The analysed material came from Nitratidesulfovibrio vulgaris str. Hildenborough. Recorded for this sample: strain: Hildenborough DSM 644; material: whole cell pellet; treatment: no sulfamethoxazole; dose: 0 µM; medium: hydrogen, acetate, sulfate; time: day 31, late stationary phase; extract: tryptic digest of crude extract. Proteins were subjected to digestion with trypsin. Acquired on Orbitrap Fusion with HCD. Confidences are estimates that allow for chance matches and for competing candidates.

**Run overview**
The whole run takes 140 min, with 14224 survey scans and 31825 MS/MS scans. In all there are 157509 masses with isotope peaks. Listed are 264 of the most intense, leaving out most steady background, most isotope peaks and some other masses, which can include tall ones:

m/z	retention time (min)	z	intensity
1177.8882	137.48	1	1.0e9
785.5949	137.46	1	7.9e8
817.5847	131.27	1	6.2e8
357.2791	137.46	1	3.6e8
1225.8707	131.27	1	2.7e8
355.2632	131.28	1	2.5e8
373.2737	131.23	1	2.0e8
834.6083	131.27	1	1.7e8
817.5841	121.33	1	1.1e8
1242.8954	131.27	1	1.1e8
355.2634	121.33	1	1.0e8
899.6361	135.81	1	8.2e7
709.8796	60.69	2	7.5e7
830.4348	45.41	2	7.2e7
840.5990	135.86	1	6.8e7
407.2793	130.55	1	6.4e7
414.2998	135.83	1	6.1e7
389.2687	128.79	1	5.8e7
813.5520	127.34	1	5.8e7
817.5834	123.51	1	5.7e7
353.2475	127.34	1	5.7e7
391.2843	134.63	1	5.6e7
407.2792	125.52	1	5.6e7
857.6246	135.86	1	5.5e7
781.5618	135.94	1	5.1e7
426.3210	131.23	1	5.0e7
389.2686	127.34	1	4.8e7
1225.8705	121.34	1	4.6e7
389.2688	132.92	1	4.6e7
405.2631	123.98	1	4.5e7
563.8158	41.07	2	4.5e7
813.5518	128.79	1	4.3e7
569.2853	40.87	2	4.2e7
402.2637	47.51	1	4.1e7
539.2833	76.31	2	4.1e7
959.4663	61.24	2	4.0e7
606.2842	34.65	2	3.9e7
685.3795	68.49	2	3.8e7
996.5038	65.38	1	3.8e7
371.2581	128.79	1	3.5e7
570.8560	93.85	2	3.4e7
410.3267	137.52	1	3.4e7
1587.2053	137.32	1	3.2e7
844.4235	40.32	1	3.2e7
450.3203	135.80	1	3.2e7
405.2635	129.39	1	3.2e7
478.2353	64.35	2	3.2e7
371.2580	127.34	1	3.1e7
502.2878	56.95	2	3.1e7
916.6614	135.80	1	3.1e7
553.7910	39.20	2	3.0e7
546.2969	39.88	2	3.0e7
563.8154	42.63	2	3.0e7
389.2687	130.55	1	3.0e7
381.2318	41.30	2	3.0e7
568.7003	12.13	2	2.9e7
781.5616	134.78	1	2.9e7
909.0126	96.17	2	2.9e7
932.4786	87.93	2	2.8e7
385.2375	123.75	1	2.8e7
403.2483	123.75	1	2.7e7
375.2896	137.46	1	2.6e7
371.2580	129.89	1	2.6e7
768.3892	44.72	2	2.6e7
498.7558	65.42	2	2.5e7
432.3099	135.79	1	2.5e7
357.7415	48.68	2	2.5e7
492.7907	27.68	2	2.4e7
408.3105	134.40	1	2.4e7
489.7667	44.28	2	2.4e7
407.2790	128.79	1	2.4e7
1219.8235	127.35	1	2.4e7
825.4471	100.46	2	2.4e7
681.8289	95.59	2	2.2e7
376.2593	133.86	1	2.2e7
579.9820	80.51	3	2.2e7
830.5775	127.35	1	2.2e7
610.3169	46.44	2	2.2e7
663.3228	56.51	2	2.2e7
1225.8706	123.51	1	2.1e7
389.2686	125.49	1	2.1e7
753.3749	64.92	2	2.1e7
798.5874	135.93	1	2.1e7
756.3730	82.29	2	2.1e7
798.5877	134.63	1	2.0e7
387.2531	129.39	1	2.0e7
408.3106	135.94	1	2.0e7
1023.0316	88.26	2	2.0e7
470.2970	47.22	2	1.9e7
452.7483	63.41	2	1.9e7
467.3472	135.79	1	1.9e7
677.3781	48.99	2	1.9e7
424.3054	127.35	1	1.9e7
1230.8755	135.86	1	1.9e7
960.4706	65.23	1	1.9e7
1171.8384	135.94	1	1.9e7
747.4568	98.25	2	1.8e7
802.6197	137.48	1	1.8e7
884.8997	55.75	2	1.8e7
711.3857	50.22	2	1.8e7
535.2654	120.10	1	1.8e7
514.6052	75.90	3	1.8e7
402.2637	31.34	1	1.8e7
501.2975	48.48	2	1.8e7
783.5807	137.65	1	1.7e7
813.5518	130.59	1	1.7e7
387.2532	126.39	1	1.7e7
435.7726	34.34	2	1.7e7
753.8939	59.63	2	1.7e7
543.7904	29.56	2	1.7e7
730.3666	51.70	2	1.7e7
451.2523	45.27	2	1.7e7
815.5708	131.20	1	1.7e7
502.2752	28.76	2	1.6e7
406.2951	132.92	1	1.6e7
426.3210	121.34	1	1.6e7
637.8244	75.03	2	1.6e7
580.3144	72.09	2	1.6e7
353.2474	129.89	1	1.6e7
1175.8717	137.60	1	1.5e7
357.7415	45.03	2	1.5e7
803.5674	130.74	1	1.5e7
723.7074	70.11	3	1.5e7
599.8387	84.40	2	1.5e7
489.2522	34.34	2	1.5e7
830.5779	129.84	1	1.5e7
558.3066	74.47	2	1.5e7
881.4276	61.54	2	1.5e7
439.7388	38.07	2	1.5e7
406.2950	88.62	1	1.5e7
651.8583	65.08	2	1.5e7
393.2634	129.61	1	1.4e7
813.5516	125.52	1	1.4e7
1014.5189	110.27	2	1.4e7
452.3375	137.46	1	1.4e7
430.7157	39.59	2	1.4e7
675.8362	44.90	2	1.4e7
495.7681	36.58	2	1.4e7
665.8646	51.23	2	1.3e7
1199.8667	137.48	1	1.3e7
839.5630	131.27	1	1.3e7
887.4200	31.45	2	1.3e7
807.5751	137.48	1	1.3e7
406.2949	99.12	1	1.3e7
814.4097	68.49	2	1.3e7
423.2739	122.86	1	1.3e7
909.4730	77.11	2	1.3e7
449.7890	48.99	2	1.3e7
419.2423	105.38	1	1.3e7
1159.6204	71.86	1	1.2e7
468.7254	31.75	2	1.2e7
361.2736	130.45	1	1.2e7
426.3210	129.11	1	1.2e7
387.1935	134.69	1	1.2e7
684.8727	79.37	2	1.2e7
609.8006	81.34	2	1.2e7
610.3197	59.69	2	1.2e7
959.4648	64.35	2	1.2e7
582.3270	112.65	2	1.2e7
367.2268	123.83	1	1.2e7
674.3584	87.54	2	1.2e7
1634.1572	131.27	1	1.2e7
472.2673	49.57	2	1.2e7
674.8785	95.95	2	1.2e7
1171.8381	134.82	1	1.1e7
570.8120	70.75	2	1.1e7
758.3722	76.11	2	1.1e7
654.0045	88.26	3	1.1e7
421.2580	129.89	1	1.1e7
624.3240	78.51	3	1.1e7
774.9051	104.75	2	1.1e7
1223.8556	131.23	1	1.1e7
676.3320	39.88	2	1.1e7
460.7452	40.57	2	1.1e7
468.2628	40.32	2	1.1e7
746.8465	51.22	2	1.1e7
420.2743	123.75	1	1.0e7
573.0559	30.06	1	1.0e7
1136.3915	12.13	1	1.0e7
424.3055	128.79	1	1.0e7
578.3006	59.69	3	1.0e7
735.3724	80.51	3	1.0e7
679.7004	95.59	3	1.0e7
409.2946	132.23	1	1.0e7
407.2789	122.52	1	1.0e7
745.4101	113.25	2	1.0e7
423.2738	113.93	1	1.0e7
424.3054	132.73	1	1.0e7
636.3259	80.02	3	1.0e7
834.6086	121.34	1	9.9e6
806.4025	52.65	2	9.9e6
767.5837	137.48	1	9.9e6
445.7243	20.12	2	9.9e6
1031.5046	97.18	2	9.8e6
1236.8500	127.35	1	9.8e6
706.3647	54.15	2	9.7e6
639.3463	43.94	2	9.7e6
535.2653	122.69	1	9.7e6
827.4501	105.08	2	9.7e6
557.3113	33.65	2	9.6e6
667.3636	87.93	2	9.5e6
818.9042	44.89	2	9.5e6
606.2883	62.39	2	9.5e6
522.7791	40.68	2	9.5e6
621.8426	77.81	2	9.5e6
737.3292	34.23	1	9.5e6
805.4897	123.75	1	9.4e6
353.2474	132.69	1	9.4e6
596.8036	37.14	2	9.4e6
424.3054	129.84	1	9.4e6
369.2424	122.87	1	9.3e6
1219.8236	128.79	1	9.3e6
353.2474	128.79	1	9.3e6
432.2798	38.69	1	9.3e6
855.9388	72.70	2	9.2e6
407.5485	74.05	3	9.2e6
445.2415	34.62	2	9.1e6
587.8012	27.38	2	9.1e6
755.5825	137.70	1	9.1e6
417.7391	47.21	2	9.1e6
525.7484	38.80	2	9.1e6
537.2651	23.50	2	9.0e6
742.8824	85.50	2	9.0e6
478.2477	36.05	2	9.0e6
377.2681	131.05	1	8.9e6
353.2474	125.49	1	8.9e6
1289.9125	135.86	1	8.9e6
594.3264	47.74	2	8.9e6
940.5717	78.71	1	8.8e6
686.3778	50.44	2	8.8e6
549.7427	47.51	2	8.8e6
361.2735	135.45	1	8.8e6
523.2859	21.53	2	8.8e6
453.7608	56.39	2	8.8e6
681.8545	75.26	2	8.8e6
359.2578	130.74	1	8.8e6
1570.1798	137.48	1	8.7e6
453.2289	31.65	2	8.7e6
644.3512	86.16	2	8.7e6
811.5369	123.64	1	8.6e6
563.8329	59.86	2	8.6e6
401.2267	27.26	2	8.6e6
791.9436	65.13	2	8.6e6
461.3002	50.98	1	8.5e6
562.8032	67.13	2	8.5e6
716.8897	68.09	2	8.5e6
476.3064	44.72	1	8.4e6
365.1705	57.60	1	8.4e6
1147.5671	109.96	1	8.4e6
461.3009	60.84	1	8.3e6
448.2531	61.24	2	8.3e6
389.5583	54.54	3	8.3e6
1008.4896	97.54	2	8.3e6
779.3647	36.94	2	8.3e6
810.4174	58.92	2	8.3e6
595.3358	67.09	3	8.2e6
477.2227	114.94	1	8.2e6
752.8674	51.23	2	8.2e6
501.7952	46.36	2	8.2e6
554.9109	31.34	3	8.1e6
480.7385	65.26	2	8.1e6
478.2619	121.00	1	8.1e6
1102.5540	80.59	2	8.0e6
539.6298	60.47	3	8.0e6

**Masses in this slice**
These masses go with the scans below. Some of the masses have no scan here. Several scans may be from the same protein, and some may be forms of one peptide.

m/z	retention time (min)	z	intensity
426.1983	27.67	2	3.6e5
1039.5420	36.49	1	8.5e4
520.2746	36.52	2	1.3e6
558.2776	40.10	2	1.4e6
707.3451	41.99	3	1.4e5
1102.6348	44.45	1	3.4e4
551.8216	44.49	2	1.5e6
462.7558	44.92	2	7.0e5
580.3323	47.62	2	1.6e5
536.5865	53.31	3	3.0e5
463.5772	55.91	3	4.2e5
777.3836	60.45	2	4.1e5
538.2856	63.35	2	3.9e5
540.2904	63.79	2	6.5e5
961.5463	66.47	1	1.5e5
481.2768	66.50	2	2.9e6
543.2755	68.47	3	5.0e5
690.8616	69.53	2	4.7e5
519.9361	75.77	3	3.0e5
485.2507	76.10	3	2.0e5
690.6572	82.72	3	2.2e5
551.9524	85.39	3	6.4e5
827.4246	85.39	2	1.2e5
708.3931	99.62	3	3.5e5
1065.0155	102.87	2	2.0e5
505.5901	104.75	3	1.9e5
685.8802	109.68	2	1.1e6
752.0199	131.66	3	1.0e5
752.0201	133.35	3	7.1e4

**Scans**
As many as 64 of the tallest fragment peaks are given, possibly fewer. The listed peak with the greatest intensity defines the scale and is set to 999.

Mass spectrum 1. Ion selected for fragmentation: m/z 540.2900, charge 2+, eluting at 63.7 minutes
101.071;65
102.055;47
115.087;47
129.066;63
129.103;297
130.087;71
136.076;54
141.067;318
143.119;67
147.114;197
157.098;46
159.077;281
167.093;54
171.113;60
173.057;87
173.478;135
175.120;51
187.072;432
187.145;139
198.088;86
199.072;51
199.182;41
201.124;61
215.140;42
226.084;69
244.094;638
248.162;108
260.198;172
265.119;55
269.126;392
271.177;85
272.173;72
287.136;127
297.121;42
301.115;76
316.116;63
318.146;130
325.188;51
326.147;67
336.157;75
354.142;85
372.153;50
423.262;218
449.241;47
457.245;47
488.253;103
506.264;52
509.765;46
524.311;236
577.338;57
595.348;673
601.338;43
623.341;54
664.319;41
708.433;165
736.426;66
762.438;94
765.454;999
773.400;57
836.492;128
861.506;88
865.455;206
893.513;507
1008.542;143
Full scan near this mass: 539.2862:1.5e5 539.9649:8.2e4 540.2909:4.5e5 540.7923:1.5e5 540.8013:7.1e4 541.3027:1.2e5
Fragment annotation:
147.114 y_1
260.198 y_2
423.262 y_3
524.311 y_4
595.348 y_5
708.433 y_6
765.454 y_7
836.492 y_8
893.513 y_9
1008.542 y_10
187.072 b_2
244.094 b_3
372.153 b_5
129.103 y_1-18
130.087 y_1-17
577.338 y_5-18
226.084 b_3-18
297.121 b_4-18
354.142 b_5-18
159.077 a_2
101.071 internal GA-28
129.066 internal GA
143.119 internal GI-28
171.113 internal GI
173.057 internal DG
265.119 internal TY
301.115 internal DGAG
318.146 internal ATY-18
336.157 internal ATY
449.241 internal IATY
136.076 immonium Y
Suggested sequence: ADGAGIATYLK
Assignment confidence: near certain, 99%

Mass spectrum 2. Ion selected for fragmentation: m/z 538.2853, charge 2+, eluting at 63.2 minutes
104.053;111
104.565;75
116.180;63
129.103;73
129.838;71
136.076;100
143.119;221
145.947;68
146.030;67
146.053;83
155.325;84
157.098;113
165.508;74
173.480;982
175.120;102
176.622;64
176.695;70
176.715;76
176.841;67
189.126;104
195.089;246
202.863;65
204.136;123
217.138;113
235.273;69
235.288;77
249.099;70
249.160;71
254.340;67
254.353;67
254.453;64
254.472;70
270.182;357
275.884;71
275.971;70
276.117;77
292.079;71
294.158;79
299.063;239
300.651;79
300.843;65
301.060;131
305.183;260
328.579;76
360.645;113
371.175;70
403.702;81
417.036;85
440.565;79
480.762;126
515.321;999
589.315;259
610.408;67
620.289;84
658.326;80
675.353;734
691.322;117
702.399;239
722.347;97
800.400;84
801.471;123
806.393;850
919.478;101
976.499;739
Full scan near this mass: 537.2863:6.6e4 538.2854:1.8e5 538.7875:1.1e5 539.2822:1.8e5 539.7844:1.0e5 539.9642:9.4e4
Fragment annotation:
204.136 y_2
305.183 y_3
515.321 y_5
675.353 y_6
806.393 y_7
403.702 y_7^2
919.478 y_8
976.499 y_9
157.098 b_2
270.182 b_3
249.160 y_5-18^2
658.326 y_6-17
129.103 a_2
292.079 internal MC[+57.0215]
371.175 internal C[+57.0215]PL
104.053 immonium M
Suggested sequence: VGLMC[+57.0215]PLTGK
Assignment confidence: near certain, 99%

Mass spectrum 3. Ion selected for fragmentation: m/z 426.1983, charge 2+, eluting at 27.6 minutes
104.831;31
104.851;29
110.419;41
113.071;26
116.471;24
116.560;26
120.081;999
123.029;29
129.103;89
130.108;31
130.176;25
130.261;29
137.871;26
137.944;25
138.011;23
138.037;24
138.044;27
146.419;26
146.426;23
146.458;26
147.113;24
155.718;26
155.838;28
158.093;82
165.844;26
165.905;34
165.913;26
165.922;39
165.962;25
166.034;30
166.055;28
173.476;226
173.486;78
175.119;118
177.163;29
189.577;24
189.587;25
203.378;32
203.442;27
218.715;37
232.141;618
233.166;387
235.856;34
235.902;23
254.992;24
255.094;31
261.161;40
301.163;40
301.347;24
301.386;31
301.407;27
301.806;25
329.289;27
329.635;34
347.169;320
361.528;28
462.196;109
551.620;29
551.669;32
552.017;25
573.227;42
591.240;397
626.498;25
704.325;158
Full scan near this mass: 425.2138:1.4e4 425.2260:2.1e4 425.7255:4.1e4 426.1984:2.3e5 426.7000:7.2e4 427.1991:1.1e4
Fragment annotation:
175.119 y_1
232.141 y_2
347.169 y_3
462.196 y_4
591.240 y_5
704.325 y_6
261.161 b_2
158.093 y_1-17
573.227 y_5-18
233.166 a_2
120.081 immonium F
Suggested sequence: FLEDN[+0.9840]GR
Assignment confidence: near certain, 99%

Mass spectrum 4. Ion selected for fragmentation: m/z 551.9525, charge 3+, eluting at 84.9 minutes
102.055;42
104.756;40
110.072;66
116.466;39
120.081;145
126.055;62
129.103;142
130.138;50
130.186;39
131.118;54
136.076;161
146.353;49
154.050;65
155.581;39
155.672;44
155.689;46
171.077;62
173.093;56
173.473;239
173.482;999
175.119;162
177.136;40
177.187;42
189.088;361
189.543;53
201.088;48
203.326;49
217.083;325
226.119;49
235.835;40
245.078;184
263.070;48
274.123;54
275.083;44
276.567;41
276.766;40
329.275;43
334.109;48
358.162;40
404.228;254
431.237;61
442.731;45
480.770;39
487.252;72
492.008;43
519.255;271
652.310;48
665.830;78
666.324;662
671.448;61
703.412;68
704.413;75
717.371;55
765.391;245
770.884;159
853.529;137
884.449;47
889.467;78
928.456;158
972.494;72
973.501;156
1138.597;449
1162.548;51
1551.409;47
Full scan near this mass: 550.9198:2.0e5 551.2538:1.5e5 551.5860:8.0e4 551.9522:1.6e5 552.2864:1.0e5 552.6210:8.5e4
Fragment annotation:
175.119 y_1
404.228 y_3
519.255 y_4
666.324 y_5
765.391 y_6
928.456 y_7
1138.597 y_9
770.884 y_12^2
274.123 b_2
889.467 b_7
120.081 immonium F
136.076 immonium Y
Suggested sequence: IC[+57.0215]NKPLYVFDQTR
Assignment confidence: near certain, 99%

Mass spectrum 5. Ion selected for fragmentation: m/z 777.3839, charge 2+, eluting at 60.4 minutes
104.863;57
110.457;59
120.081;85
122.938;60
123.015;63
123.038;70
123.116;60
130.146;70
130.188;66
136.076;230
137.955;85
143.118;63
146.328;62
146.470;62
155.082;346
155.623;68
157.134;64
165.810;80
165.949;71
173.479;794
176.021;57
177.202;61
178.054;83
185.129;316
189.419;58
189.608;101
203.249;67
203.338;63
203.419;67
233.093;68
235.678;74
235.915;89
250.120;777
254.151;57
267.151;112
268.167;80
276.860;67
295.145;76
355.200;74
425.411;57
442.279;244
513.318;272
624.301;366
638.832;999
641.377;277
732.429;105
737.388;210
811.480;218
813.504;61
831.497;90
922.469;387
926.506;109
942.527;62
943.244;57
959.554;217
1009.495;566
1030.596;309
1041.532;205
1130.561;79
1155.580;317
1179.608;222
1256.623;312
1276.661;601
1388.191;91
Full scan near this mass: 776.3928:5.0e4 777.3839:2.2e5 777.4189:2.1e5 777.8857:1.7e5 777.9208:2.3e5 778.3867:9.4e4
Fragment annotation:
624.301 y_5
737.388 y_6
922.469 y_8
1009.495 y_9
1179.608 y_11
1276.661 y_12
638.832 y_12^2
250.120 a_2
268.167 internal PGL
355.200 internal PGLS
120.081 immonium F
136.076 immonium Y
Suggested sequence: NYPGLSGQISFNEK
Assignment confidence: very likely, 90%
Further peaks fit a co-eluting peptide: FFTQAQVTAVKGEK/2 at m/z 777.42, with b_2 295.145, y_7 732.429, y_8 831.497, y_9 959.554, y_10 1030.596

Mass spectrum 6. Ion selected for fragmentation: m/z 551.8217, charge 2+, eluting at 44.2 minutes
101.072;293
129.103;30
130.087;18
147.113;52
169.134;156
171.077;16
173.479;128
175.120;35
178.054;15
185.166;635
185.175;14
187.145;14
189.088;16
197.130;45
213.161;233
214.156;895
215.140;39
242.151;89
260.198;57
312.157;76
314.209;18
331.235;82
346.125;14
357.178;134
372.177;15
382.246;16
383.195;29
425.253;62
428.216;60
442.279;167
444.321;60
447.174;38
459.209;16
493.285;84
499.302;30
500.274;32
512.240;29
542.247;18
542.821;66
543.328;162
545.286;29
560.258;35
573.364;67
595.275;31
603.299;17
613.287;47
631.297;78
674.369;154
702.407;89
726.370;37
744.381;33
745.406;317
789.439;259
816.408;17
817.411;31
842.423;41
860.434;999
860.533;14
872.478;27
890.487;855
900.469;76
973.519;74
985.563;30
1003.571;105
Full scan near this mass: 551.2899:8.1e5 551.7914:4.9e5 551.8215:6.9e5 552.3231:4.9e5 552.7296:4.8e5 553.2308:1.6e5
Fragment annotation:
147.113 y_1
260.198 y_2
331.235 y_3
444.321 y_4
573.364 y_5
702.407 y_6
789.439 y_7
890.487 y_8
1003.571 y_9
213.161 b_2
314.209 b_3
129.103 y_1-18
130.087 y_1-17
872.478 y_8-18
985.563 y_9-18
493.285 y_9-18^2
185.166 a_2
542.821 prec-18^2
346.125 internal SEE
372.177 internal EEL
447.174 internal TSEE
459.209 internal SEEL
Suggested sequence: VLTSEELALK
Assignment confidence: near certain, 99%

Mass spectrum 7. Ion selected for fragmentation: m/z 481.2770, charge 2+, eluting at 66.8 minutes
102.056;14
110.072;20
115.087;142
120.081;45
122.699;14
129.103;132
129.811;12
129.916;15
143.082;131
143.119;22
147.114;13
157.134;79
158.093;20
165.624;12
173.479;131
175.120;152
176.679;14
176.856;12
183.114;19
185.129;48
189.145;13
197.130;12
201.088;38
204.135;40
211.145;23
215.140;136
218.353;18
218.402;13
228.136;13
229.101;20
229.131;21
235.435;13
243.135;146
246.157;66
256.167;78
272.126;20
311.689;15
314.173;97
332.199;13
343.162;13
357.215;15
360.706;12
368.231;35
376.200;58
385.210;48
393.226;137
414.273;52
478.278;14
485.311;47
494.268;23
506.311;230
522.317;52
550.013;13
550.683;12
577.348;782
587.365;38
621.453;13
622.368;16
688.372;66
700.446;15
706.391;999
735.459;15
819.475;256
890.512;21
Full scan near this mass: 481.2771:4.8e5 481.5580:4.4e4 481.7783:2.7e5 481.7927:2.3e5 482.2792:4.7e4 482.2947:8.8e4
Fragment annotation:
175.120 y_1
246.157 y_2
393.226 y_3
506.311 y_4
577.348 y_5
706.391 y_6
819.475 y_7
890.512 y_8
143.082 b_2
256.167 b_3
385.210 b_4
158.093 y_1-17
229.131 y_2-17
376.200 y_3-17
115.087 a_2
357.215 a_4
157.134 internal AI-28
185.129 internal AI
201.088 internal EA
215.140 internal IE-28
243.135 internal IE
314.173 internal AIE
332.199 internal ALF
102.056 immonium E
120.081 immonium F
Suggested sequence: AAIEALFAR
Assignment confidence: near certain, 99%
Further peaks fit a co-eluting peptide: AGVLHAPLGK/2 at m/z 481.79, with y_1 147.114, y_2 204.135, b_3 228.136, y_4 414.273, b_5 478.278, y_5 485.311, y_6 622.368, y_7 735.459

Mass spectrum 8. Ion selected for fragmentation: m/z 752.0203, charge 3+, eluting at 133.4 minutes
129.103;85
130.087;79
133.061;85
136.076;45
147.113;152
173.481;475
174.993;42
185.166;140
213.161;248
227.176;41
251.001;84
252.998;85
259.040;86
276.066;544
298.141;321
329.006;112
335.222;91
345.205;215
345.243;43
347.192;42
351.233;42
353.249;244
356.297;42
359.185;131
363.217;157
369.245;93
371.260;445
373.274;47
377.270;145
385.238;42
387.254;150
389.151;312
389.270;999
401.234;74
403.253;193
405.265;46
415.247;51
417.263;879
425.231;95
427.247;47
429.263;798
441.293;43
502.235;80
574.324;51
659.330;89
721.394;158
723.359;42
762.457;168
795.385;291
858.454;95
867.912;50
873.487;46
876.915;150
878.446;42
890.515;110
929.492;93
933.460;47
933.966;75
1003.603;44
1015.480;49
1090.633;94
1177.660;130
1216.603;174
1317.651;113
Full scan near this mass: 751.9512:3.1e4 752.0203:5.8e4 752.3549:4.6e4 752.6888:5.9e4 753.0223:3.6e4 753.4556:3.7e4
Fragment annotation:
147.113 y_1
347.192 y_3
574.324 y_6
721.394 y_7
858.454 y_8
929.492 y_9
1216.603 y_12
1317.651 y_13
659.330 y_13^2
723.359 y_15^2
795.385 y_17^2
876.915 y_18^2
933.460 y_19^2
276.066 b_2
389.151 b_3
502.235 b_4
129.103 y_1-18
130.087 y_1-17
867.912 y_18-18^2
136.076 immonium Y
933.966 y_19^2+i
Suggested sequence: DC[+57.0215]ILYSGGATGTEAHFGGIAEK
Assignment confidence: near certain, 99%

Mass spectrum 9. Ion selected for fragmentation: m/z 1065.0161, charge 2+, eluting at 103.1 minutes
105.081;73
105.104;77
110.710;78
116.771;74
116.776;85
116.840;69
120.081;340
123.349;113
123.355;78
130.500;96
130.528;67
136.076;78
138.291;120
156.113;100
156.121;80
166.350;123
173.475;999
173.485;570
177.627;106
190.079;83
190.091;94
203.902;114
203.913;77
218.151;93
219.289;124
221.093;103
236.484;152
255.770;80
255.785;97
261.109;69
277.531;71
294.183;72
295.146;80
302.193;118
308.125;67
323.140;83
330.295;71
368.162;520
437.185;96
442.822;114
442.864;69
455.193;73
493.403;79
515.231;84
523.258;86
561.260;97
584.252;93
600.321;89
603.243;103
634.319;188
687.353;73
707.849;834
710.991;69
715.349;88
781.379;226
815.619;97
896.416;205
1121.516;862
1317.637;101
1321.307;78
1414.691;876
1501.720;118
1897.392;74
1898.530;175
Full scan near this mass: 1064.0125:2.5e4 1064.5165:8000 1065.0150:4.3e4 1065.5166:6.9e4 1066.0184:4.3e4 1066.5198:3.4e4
Fragment annotation:
218.151 y_2
781.379 y_7
1121.516 y_10
561.260 y_10^2
1317.637 y_12
1414.691 y_13
707.849 y_13^2
1501.720 y_14
221.093 b_2
368.162 b_3
515.231 b_4
715.349 b_6
687.353 a_6
294.183 internal PPV
295.146 internal FF
603.243 internal PQDFD
634.319 internal PPVPQD
120.081 immonium F
136.076 immonium Y
Suggested sequence: GYFFLSPPVPQDFDTAEAK
Assignment confidence: near certain, 99%

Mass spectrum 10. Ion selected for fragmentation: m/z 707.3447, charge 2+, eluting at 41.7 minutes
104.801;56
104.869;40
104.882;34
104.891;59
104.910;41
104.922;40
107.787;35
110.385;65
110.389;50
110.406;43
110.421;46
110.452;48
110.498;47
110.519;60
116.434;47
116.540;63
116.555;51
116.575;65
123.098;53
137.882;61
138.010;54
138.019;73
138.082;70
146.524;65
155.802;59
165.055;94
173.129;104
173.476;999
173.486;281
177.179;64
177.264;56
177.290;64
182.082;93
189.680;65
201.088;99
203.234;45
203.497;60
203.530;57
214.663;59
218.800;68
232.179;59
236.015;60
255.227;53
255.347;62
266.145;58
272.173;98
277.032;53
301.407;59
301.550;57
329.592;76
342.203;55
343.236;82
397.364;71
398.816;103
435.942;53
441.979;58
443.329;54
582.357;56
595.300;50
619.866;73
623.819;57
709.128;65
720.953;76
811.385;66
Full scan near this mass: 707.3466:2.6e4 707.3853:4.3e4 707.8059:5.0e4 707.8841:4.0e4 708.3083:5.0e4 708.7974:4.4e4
Fragment annotation: no ion series assigned
Suggested sequence: no peptide assigned

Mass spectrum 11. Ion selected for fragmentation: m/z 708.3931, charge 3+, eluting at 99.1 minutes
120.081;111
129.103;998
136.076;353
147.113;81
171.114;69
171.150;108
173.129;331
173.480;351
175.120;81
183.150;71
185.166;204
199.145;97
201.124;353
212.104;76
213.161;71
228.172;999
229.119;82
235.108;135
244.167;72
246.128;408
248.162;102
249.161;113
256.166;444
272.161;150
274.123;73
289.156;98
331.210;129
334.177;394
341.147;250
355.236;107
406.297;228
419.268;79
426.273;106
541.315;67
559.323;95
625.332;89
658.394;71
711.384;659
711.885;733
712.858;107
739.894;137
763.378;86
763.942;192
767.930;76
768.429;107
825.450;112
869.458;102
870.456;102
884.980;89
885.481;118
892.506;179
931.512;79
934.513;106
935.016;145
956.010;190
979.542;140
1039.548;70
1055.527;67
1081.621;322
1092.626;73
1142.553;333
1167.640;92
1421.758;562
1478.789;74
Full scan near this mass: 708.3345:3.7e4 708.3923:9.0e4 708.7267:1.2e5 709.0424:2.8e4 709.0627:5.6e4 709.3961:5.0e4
Fragment annotation:
175.120 y_1
625.332 y_5
825.450 y_7
1039.548 y_9
1167.640 y_10
956.010 y_17^2
213.161 b_2
931.512 b_17^2
185.166 a_2
136.076 immonium Y
Suggested sequence: VLTSEELALKDVSLTYVSR
Assignment confidence: very likely, 90%

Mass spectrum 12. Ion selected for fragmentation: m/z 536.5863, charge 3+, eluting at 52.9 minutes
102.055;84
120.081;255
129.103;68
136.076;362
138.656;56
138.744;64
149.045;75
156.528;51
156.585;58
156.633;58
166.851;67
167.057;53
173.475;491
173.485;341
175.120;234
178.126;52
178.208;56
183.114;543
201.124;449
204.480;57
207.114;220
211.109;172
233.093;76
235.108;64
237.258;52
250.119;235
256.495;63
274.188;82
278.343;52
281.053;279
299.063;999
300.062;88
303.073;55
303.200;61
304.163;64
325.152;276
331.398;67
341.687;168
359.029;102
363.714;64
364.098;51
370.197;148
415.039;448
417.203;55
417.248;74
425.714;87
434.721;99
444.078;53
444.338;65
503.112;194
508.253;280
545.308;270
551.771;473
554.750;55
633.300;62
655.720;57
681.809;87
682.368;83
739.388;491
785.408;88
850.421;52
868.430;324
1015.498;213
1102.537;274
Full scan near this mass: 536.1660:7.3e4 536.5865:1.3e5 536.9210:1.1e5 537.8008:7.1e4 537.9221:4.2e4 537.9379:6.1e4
Fragment annotation:
175.120 y_1
304.163 y_2
417.248 y_3
545.308 y_4
682.368 y_5
341.687 y_5^2
739.388 y_6
370.197 y_6^2
868.430 y_7
434.721 y_7^2
1015.498 y_8
508.253 y_8^2
1102.537 y_9
551.771 y_9^2
633.300 y_10^2
850.421 y_7-18
425.714 y_7-18^2
681.809 y_11-17^2
211.109 b_2-18
325.152 b_3-18
102.055 a_1
201.124 a_2
207.114 internal SF-28
235.108 internal SF
120.081 immonium F
136.076 immonium Y
Suggested sequence: EVNYSFEGHQIER
Assignment confidence: near certain, 99%

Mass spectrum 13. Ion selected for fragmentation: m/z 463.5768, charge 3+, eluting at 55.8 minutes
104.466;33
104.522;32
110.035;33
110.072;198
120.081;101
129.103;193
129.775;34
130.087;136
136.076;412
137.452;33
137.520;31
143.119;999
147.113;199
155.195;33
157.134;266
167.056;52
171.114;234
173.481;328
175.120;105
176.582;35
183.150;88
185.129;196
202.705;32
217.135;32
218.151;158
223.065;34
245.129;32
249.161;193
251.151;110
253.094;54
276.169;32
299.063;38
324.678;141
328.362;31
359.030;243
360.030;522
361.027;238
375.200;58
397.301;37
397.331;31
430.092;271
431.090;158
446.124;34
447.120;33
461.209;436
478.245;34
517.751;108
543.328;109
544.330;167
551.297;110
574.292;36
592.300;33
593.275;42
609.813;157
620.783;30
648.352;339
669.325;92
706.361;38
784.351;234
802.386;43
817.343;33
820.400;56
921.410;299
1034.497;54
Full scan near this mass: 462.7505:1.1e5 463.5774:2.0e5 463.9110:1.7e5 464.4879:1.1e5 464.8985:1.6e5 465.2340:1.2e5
Fragment annotation:
147.113 y_1
218.151 y_2
669.325 y_6
784.351 y_7
921.410 y_8
461.209 y_8^2
1034.497 y_9
517.751 y_9^2
574.292 y_10^2
609.813 y_11^2
171.114 b_2
129.103 y_1-18
130.087 y_1-17
143.119 a_2
157.134 internal AL-28
185.129 internal AL
251.151 internal LH
253.094 internal HD
110.072 immonium H
136.076 immonium Y
Suggested sequence: AVALLHDNSSYAK
Assignment confidence: near certain, 99%

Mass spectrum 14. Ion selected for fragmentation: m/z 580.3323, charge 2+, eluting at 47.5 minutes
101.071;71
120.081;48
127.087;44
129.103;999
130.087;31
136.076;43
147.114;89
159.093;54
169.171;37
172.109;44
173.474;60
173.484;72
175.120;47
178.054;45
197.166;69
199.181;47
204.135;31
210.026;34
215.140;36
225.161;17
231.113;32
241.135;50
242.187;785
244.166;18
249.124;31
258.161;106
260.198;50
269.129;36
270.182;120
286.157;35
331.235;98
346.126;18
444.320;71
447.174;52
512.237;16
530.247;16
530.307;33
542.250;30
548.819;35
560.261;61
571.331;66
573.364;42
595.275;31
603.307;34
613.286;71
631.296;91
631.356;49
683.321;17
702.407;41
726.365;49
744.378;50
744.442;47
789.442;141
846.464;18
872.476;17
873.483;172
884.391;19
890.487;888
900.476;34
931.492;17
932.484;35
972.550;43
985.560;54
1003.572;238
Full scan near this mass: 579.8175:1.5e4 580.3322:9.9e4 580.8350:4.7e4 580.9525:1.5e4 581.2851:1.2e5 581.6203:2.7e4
Against scan 6, this peptide measures about 57.02 Da heavier. Recurring here: that scan's y_2, y_3, y_4, y_5, y_6, y_7, y_8 and y_9. Moved by the same mass: scan 6's b_2 to 270.182.
Fragment annotation:
147.114 y_1
260.198 y_2
331.235 y_3
444.320 y_4
573.364 y_5
702.407 y_6
789.442 y_7
890.487 y_8
1003.572 y_9
270.182 b_2
900.476 b_8
130.087 y_1-17
872.476 y_8-18
985.560 y_9-18
129.103 a_1
242.187 a_2
571.331 prec-18^2
215.140 internal LT
346.126 internal SEE
447.174 internal TSEE
Suggested sequence: [+57.0215]-VLTSEELALK
Assignment confidence: very likely, 85%

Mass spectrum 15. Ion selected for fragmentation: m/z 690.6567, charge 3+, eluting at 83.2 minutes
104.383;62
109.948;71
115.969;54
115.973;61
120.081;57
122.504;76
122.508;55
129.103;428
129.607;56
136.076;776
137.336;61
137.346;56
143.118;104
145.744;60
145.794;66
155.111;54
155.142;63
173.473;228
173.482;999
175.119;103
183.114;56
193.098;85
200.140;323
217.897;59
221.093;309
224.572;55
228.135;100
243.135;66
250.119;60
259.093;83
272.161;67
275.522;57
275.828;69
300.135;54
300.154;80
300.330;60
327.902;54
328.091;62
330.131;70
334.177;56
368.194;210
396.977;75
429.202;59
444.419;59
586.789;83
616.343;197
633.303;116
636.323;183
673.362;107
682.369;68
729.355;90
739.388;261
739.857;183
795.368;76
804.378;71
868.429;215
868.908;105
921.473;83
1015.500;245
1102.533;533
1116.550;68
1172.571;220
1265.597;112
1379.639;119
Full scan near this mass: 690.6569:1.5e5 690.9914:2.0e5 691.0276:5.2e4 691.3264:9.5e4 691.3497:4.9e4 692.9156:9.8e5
Relative to scan 12, this peptide measures about 462.21 Da heavier. The peaks in common include that scan's y_1, y_5, y_6, y_7, y_8, y_9 and y_10^2.
Fragment annotation:
175.119 y_1
682.369 y_5
739.388 y_6
868.429 y_7
1015.500 y_8
1102.533 y_9
1265.597 y_10
633.303 y_10^2
1379.639 y_11
739.857 y_12^2
804.378 y_13^2
868.908 y_14^2
221.093 b_2
334.177 b_3
795.368 y_13-18^2
193.098 a_2
300.154 internal GLE
429.202 internal GLEE
120.081 immonium F
136.076 immonium Y
Suggested sequence: YGLEEVNYSFEGHQIER
Assignment confidence: near certain, 99%

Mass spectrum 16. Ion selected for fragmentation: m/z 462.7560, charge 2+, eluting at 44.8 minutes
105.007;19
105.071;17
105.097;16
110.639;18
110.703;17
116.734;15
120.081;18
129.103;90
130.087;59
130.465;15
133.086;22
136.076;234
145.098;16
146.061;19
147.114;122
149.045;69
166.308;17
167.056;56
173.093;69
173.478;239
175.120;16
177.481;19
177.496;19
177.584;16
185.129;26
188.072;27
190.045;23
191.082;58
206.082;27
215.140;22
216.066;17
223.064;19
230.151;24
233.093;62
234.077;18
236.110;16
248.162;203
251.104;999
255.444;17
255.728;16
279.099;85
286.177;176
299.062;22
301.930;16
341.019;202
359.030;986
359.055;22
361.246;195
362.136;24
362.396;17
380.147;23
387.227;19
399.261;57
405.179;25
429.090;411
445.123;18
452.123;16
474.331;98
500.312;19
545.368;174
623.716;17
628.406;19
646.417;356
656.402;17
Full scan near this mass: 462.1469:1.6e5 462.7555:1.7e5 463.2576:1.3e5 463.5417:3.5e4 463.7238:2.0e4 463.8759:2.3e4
Fragment annotation:
147.114 y_1
248.162 y_2
361.246 y_3
474.331 y_4
545.368 y_5
646.417 y_6
279.099 b_2
380.147 b_3
129.103 y_1-18
130.087 y_1-17
230.151 y_2-18
628.406 y_6-18
362.136 b_3-18
251.104 a_2
145.098 internal TA-28
173.093 internal TA
185.129 internal AI
215.140 internal LT
286.177 internal TAI
399.261 internal TAIL
136.076 immonium Y
Suggested sequence: DYTAILTK
Assignment confidence: near certain, 99%

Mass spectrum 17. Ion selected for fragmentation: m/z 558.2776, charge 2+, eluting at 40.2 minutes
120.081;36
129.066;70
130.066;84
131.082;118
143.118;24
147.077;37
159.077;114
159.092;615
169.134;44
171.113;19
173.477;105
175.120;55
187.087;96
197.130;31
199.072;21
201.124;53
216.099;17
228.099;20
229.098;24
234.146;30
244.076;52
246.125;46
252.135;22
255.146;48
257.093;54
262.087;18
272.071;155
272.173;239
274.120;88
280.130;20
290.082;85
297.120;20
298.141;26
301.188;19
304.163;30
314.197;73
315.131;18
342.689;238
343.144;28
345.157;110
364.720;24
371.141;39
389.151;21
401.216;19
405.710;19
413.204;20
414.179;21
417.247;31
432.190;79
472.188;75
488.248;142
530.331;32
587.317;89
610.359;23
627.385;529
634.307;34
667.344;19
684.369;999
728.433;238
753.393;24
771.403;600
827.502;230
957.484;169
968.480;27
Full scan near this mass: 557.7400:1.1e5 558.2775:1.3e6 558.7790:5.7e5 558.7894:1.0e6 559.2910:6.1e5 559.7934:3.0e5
Fragment annotation:
175.120 y_1
272.173 y_2
401.216 y_3
488.248 y_4
587.317 y_5
684.369 y_6
342.689 y_6^2
771.403 y_7
957.484 y_8
159.077 b_2
345.157 b_3
432.190 b_4
255.146 y_2-17
667.344 y_6-17
753.393 y_7-18
414.179 b_4-18
131.082 a_2
169.134 internal PV-28
197.130 internal PV
246.125 internal WS-28
274.120 internal WS
413.204 internal PVSE
159.092 immonium W
Suggested sequence: SAWSPVSEPR
Assignment confidence: near certain, 99%
Further peaks fit a co-eluting peptide: EC[+57.0215]VTPLIER/2 at m/z 558.79, with b_2 290.082, y_2 304.163, b_3 389.151, y_3 417.247, y_4 530.331, y_5 627.385, y_6 728.433, y_7 827.502

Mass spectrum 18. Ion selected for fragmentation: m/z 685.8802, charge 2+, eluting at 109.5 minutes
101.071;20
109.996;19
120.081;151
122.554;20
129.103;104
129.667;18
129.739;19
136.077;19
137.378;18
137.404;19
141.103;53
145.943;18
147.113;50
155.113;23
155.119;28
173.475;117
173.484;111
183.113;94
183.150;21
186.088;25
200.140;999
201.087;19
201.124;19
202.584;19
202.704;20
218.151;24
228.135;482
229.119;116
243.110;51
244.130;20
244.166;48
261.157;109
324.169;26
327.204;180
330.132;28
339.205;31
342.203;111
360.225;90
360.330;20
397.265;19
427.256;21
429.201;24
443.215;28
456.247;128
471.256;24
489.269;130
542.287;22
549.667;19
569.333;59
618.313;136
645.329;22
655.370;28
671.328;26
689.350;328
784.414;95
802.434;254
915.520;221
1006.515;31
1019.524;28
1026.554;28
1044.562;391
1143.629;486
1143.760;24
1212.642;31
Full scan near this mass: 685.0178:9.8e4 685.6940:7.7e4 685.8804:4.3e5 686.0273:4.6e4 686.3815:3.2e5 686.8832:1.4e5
Fragment annotation:
147.113 y_1
261.157 y_2
360.225 y_3
489.269 y_4
618.313 y_5
689.350 y_6
802.434 y_7
915.520 y_8
1044.562 y_9
1143.629 y_10
228.135 b_2
327.204 b_3
456.247 b_4
569.333 b_5
129.103 y_1-18
244.130 y_2-17
471.256 y_4-18
1026.554 y_9-18
200.140 a_2
201.087 internal AE
201.124 internal VE-28
229.119 internal VE
330.132 internal AEE
342.203 internal IVE
427.256 internal ELLA
429.201 internal AEEV
443.215 internal LAEE
Suggested sequence: NIVELLAEEVNK
Assignment confidence: near certain, 99%

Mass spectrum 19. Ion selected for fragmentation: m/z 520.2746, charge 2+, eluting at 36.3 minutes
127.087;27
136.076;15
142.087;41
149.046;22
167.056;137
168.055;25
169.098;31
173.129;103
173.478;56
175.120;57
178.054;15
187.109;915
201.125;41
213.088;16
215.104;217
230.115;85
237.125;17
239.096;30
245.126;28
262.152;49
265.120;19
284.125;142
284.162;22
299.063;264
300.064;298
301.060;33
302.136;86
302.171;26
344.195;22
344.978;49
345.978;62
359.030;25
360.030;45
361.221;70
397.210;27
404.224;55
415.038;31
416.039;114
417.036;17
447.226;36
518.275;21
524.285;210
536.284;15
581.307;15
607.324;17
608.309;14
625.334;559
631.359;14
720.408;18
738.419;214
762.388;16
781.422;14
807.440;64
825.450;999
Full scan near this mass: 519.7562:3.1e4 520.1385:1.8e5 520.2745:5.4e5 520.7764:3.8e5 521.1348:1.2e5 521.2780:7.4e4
Against scan 11, this peptide measures about 1083.62 Da lighter. Shared peaks include scan 11's y_1, y_5 and y_7.
Fragment annotation:
175.120 y_1
262.152 y_2
361.221 y_3
524.285 y_4
625.334 y_5
738.419 y_6
825.450 y_7
215.104 b_2
302.136 b_3
245.126 y_2-17
344.195 y_3-17
607.324 y_5-18
608.309 y_5-17
720.408 y_6-18
807.440 y_7-18
404.224 y_7-18^2
284.125 b_3-18
397.210 b_4-18
187.109 a_2
173.129 internal SL-28
201.125 internal SL
237.125 internal TY-28
265.120 internal TY
284.162 internal SLT-18
302.171 internal SLT
136.076 immonium Y
Suggested sequence: DVSLTYVSR
Assignment confidence: near certain, 99%

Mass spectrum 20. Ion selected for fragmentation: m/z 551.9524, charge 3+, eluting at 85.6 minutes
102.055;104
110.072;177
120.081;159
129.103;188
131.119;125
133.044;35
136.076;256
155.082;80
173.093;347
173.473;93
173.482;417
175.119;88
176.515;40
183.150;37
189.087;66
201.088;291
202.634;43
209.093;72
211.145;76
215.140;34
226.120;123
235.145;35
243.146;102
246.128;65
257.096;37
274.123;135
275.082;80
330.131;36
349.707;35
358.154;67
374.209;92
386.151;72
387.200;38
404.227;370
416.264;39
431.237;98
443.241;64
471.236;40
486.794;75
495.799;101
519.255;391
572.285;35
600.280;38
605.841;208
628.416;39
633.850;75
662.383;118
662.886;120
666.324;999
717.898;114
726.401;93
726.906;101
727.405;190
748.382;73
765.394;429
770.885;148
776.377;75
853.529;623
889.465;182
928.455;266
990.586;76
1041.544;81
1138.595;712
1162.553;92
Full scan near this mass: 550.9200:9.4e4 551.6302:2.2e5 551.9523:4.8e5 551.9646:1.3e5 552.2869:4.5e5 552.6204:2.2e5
The same precursor as scan 4. The peaks in common include scan 4's y_1, y_3, y_4, y_5, y_6, y_7, y_9 and y_12^2.
Fragment annotation:
175.119 y_1
404.227 y_3
519.255 y_4
666.324 y_5
765.394 y_6
928.455 y_7
1041.544 y_8
1138.595 y_9
633.850 y_10^2
770.885 y_12^2
274.123 b_2
726.401 b_6
889.465 b_7
387.200 y_3-17
246.128 a_2
183.150 internal PL-28
211.145 internal PL
243.146 internal NK
275.082 internal C[+57.0215]N
374.209 internal PLY
120.081 immonium F
133.044 immonium C(cam)
136.076 immonium Y
Suggested sequence: IC[+57.0215]NKPLYVFDQTR
Assignment confidence: near certain, 99%
Further peaks fit a co-eluting peptide: AEELGYHPQVILAGR/3 at m/z 551.63, with b_2 201.088, b_3 330.131, y_4 416.264, y_6 628.416, y_8 853.529, y_9 990.586

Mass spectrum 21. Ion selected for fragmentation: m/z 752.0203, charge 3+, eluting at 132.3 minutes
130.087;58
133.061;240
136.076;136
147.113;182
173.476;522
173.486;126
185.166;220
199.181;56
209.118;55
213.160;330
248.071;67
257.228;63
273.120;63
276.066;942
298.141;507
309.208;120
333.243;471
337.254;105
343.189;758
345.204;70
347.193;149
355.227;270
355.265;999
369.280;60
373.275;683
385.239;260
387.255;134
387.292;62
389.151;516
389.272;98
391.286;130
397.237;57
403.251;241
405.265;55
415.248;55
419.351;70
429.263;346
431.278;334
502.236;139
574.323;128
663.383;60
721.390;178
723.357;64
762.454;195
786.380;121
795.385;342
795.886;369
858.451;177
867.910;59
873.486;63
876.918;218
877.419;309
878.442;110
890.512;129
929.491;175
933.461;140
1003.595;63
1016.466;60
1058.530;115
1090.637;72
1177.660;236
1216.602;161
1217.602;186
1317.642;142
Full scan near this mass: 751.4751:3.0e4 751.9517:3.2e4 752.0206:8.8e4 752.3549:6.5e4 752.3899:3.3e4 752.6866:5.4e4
Same precursor as scan 8. The peaks in common include that scan's y_8, y_9, y_12, y_13, y_15^2, y_17^2, y_18^2 and y_19^2.
Fragment annotation:
147.113 y_1
347.193 y_3
574.323 y_6
721.390 y_7
858.451 y_8
929.491 y_9
1058.530 y_10
1216.602 y_12
1317.642 y_13
723.357 y_15^2
795.385 y_17^2
876.918 y_18^2
933.461 y_19^2
276.066 b_2
389.151 b_3
502.236 b_4
130.087 y_1-17
786.380 y_17-18^2
867.910 y_18-18^2
248.071 a_2
273.120 internal SGGA
136.076 immonium Y
795.886 y_17^2+i
877.419 y_18^2+i
1217.602 y_12+i
Suggested sequence: DC[+57.0215]ILYSGGATGTEAHFGGIAEK
Assignment confidence: near certain, 99%

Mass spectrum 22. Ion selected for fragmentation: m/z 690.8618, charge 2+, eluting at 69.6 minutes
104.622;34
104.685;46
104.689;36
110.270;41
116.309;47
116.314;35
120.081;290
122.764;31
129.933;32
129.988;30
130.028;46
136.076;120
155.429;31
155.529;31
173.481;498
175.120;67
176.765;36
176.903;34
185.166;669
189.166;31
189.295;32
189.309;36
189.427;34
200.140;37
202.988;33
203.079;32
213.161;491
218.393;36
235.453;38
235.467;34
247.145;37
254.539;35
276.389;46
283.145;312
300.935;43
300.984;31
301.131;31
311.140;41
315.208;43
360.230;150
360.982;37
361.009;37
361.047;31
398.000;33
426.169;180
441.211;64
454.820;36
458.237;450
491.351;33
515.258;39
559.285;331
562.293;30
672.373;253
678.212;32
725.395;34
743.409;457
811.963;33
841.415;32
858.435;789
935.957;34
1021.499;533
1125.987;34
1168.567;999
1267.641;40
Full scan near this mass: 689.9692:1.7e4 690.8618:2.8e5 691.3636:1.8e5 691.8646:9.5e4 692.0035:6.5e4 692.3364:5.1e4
Fragment annotation:
175.120 y_1
458.237 y_4
559.285 y_5
672.373 y_6
743.409 y_7
858.435 y_8
1021.499 y_9
1168.567 y_10
1267.641 y_11
213.161 b_2
360.230 b_3
441.211 y_4-17
725.395 y_7-18
841.415 y_8-17
185.166 a_2
247.145 internal VF
283.145 internal FY-28
311.140 internal FY
426.169 internal FYD
120.081 immonium F
136.076 immonium Y
Suggested sequence: IVFYDALTPGER
Assignment confidence: near certain, 99%

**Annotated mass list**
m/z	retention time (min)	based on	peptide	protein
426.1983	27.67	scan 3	FLEDN[+0.9840]GR	Uncharacterized protein (Q729C4)
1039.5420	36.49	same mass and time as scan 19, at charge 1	DVSLTYVSR	Uncharacterized protein (Q729C4)
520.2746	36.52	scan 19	DVSLTYVSR	Uncharacterized protein (Q729C4)
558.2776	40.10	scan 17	SAWSPVSEPR	Uncharacterized protein (Q729C4)
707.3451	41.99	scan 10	unknown	-
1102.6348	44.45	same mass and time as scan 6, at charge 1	VLTSEELALK	Uncharacterized protein (Q729C4)
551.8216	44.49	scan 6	VLTSEELALK	Uncharacterized protein (Q729C4)
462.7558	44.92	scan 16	DYTAILTK	Amino acid ABC transporter, periplasmic-binding protein (Q72E67)
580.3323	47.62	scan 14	[+57.0215]-VLTSEELALK	Uncharacterized protein (Q729C4)
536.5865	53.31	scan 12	EVNYSFEGHQIER	Uncharacterized protein (Q729C4)
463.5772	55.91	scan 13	AVALLHDNSSYAK	Amino acid ABC transporter, periplasmic-binding protein (Q72E67)
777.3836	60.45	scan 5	NYPGLSGQISFNEK	Amino acid ABC transporter, periplasmic-binding protein (Q72E67)
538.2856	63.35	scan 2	VGLMC[+57.0215]PLTGK	Amino acid ABC transporter, periplasmic-binding protein (Q72E67)
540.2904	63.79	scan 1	ADGAGIATYLK	Amino acid ABC transporter, periplasmic-binding protein (Q72E67)
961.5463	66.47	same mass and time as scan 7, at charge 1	AAIEALFAR	Uncharacterized protein (Q729C4)
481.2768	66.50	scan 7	AAIEALFAR	Uncharacterized protein (Q729C4)
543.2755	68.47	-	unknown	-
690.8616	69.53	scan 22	IVFYDALTPGER	Amino acid ABC transporter, periplasmic-binding protein (Q72E67)
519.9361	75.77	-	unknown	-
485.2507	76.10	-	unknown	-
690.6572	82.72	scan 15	YGLEEVNYSFEGHQIER	Uncharacterized protein (Q729C4)
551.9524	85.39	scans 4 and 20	IC[+57.0215]NKPLYVFDQTR	Uncharacterized protein (Q729C4)
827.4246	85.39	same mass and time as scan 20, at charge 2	IC[+57.0215]NKPLYVFDQTR	Uncharacterized protein (Q729C4)
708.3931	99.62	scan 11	VLTSEELALKDVSLTYVSR	Uncharacterized protein (Q729C4)
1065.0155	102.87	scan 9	GYFFLSPPVPQDFDTAEAK	Amino acid ABC transporter, periplasmic-binding protein (Q72E67)
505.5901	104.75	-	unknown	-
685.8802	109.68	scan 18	NIVELLAEEVNK	Amino acid ABC transporter, periplasmic-binding protein (Q72E67)
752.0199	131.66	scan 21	DC[+57.0215]ILYSGGATGTEAHFGGIAEK	Uncharacterized protein (Q729C4)
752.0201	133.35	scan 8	DC[+57.0215]ILYSGGATGTEAHFGGIAEK	Uncharacterized protein (Q729C4)

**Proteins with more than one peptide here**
- Scans 1, 2, 5, 9, 13, 16, 18 and 22: 8 peptides of Amino acid ABC transporter, periplasmic-binding protein (DVU_0712, Q72E67). These scans cover residues 30-39, 49-60, 164-176, 193-212, 268-286, 325-335 and 340-353 of its 376 residues.
- Scans 3, 4, 6, 7, 8, 11, 12, 14, 15, 17, 19, 20 and 21: 10 peptides of Uncharacterized protein (DVU_2427, Q729C4). These scans cover residues 35-73, 79-97, 151-163, 172-181 and 194-209 of its 213 residues.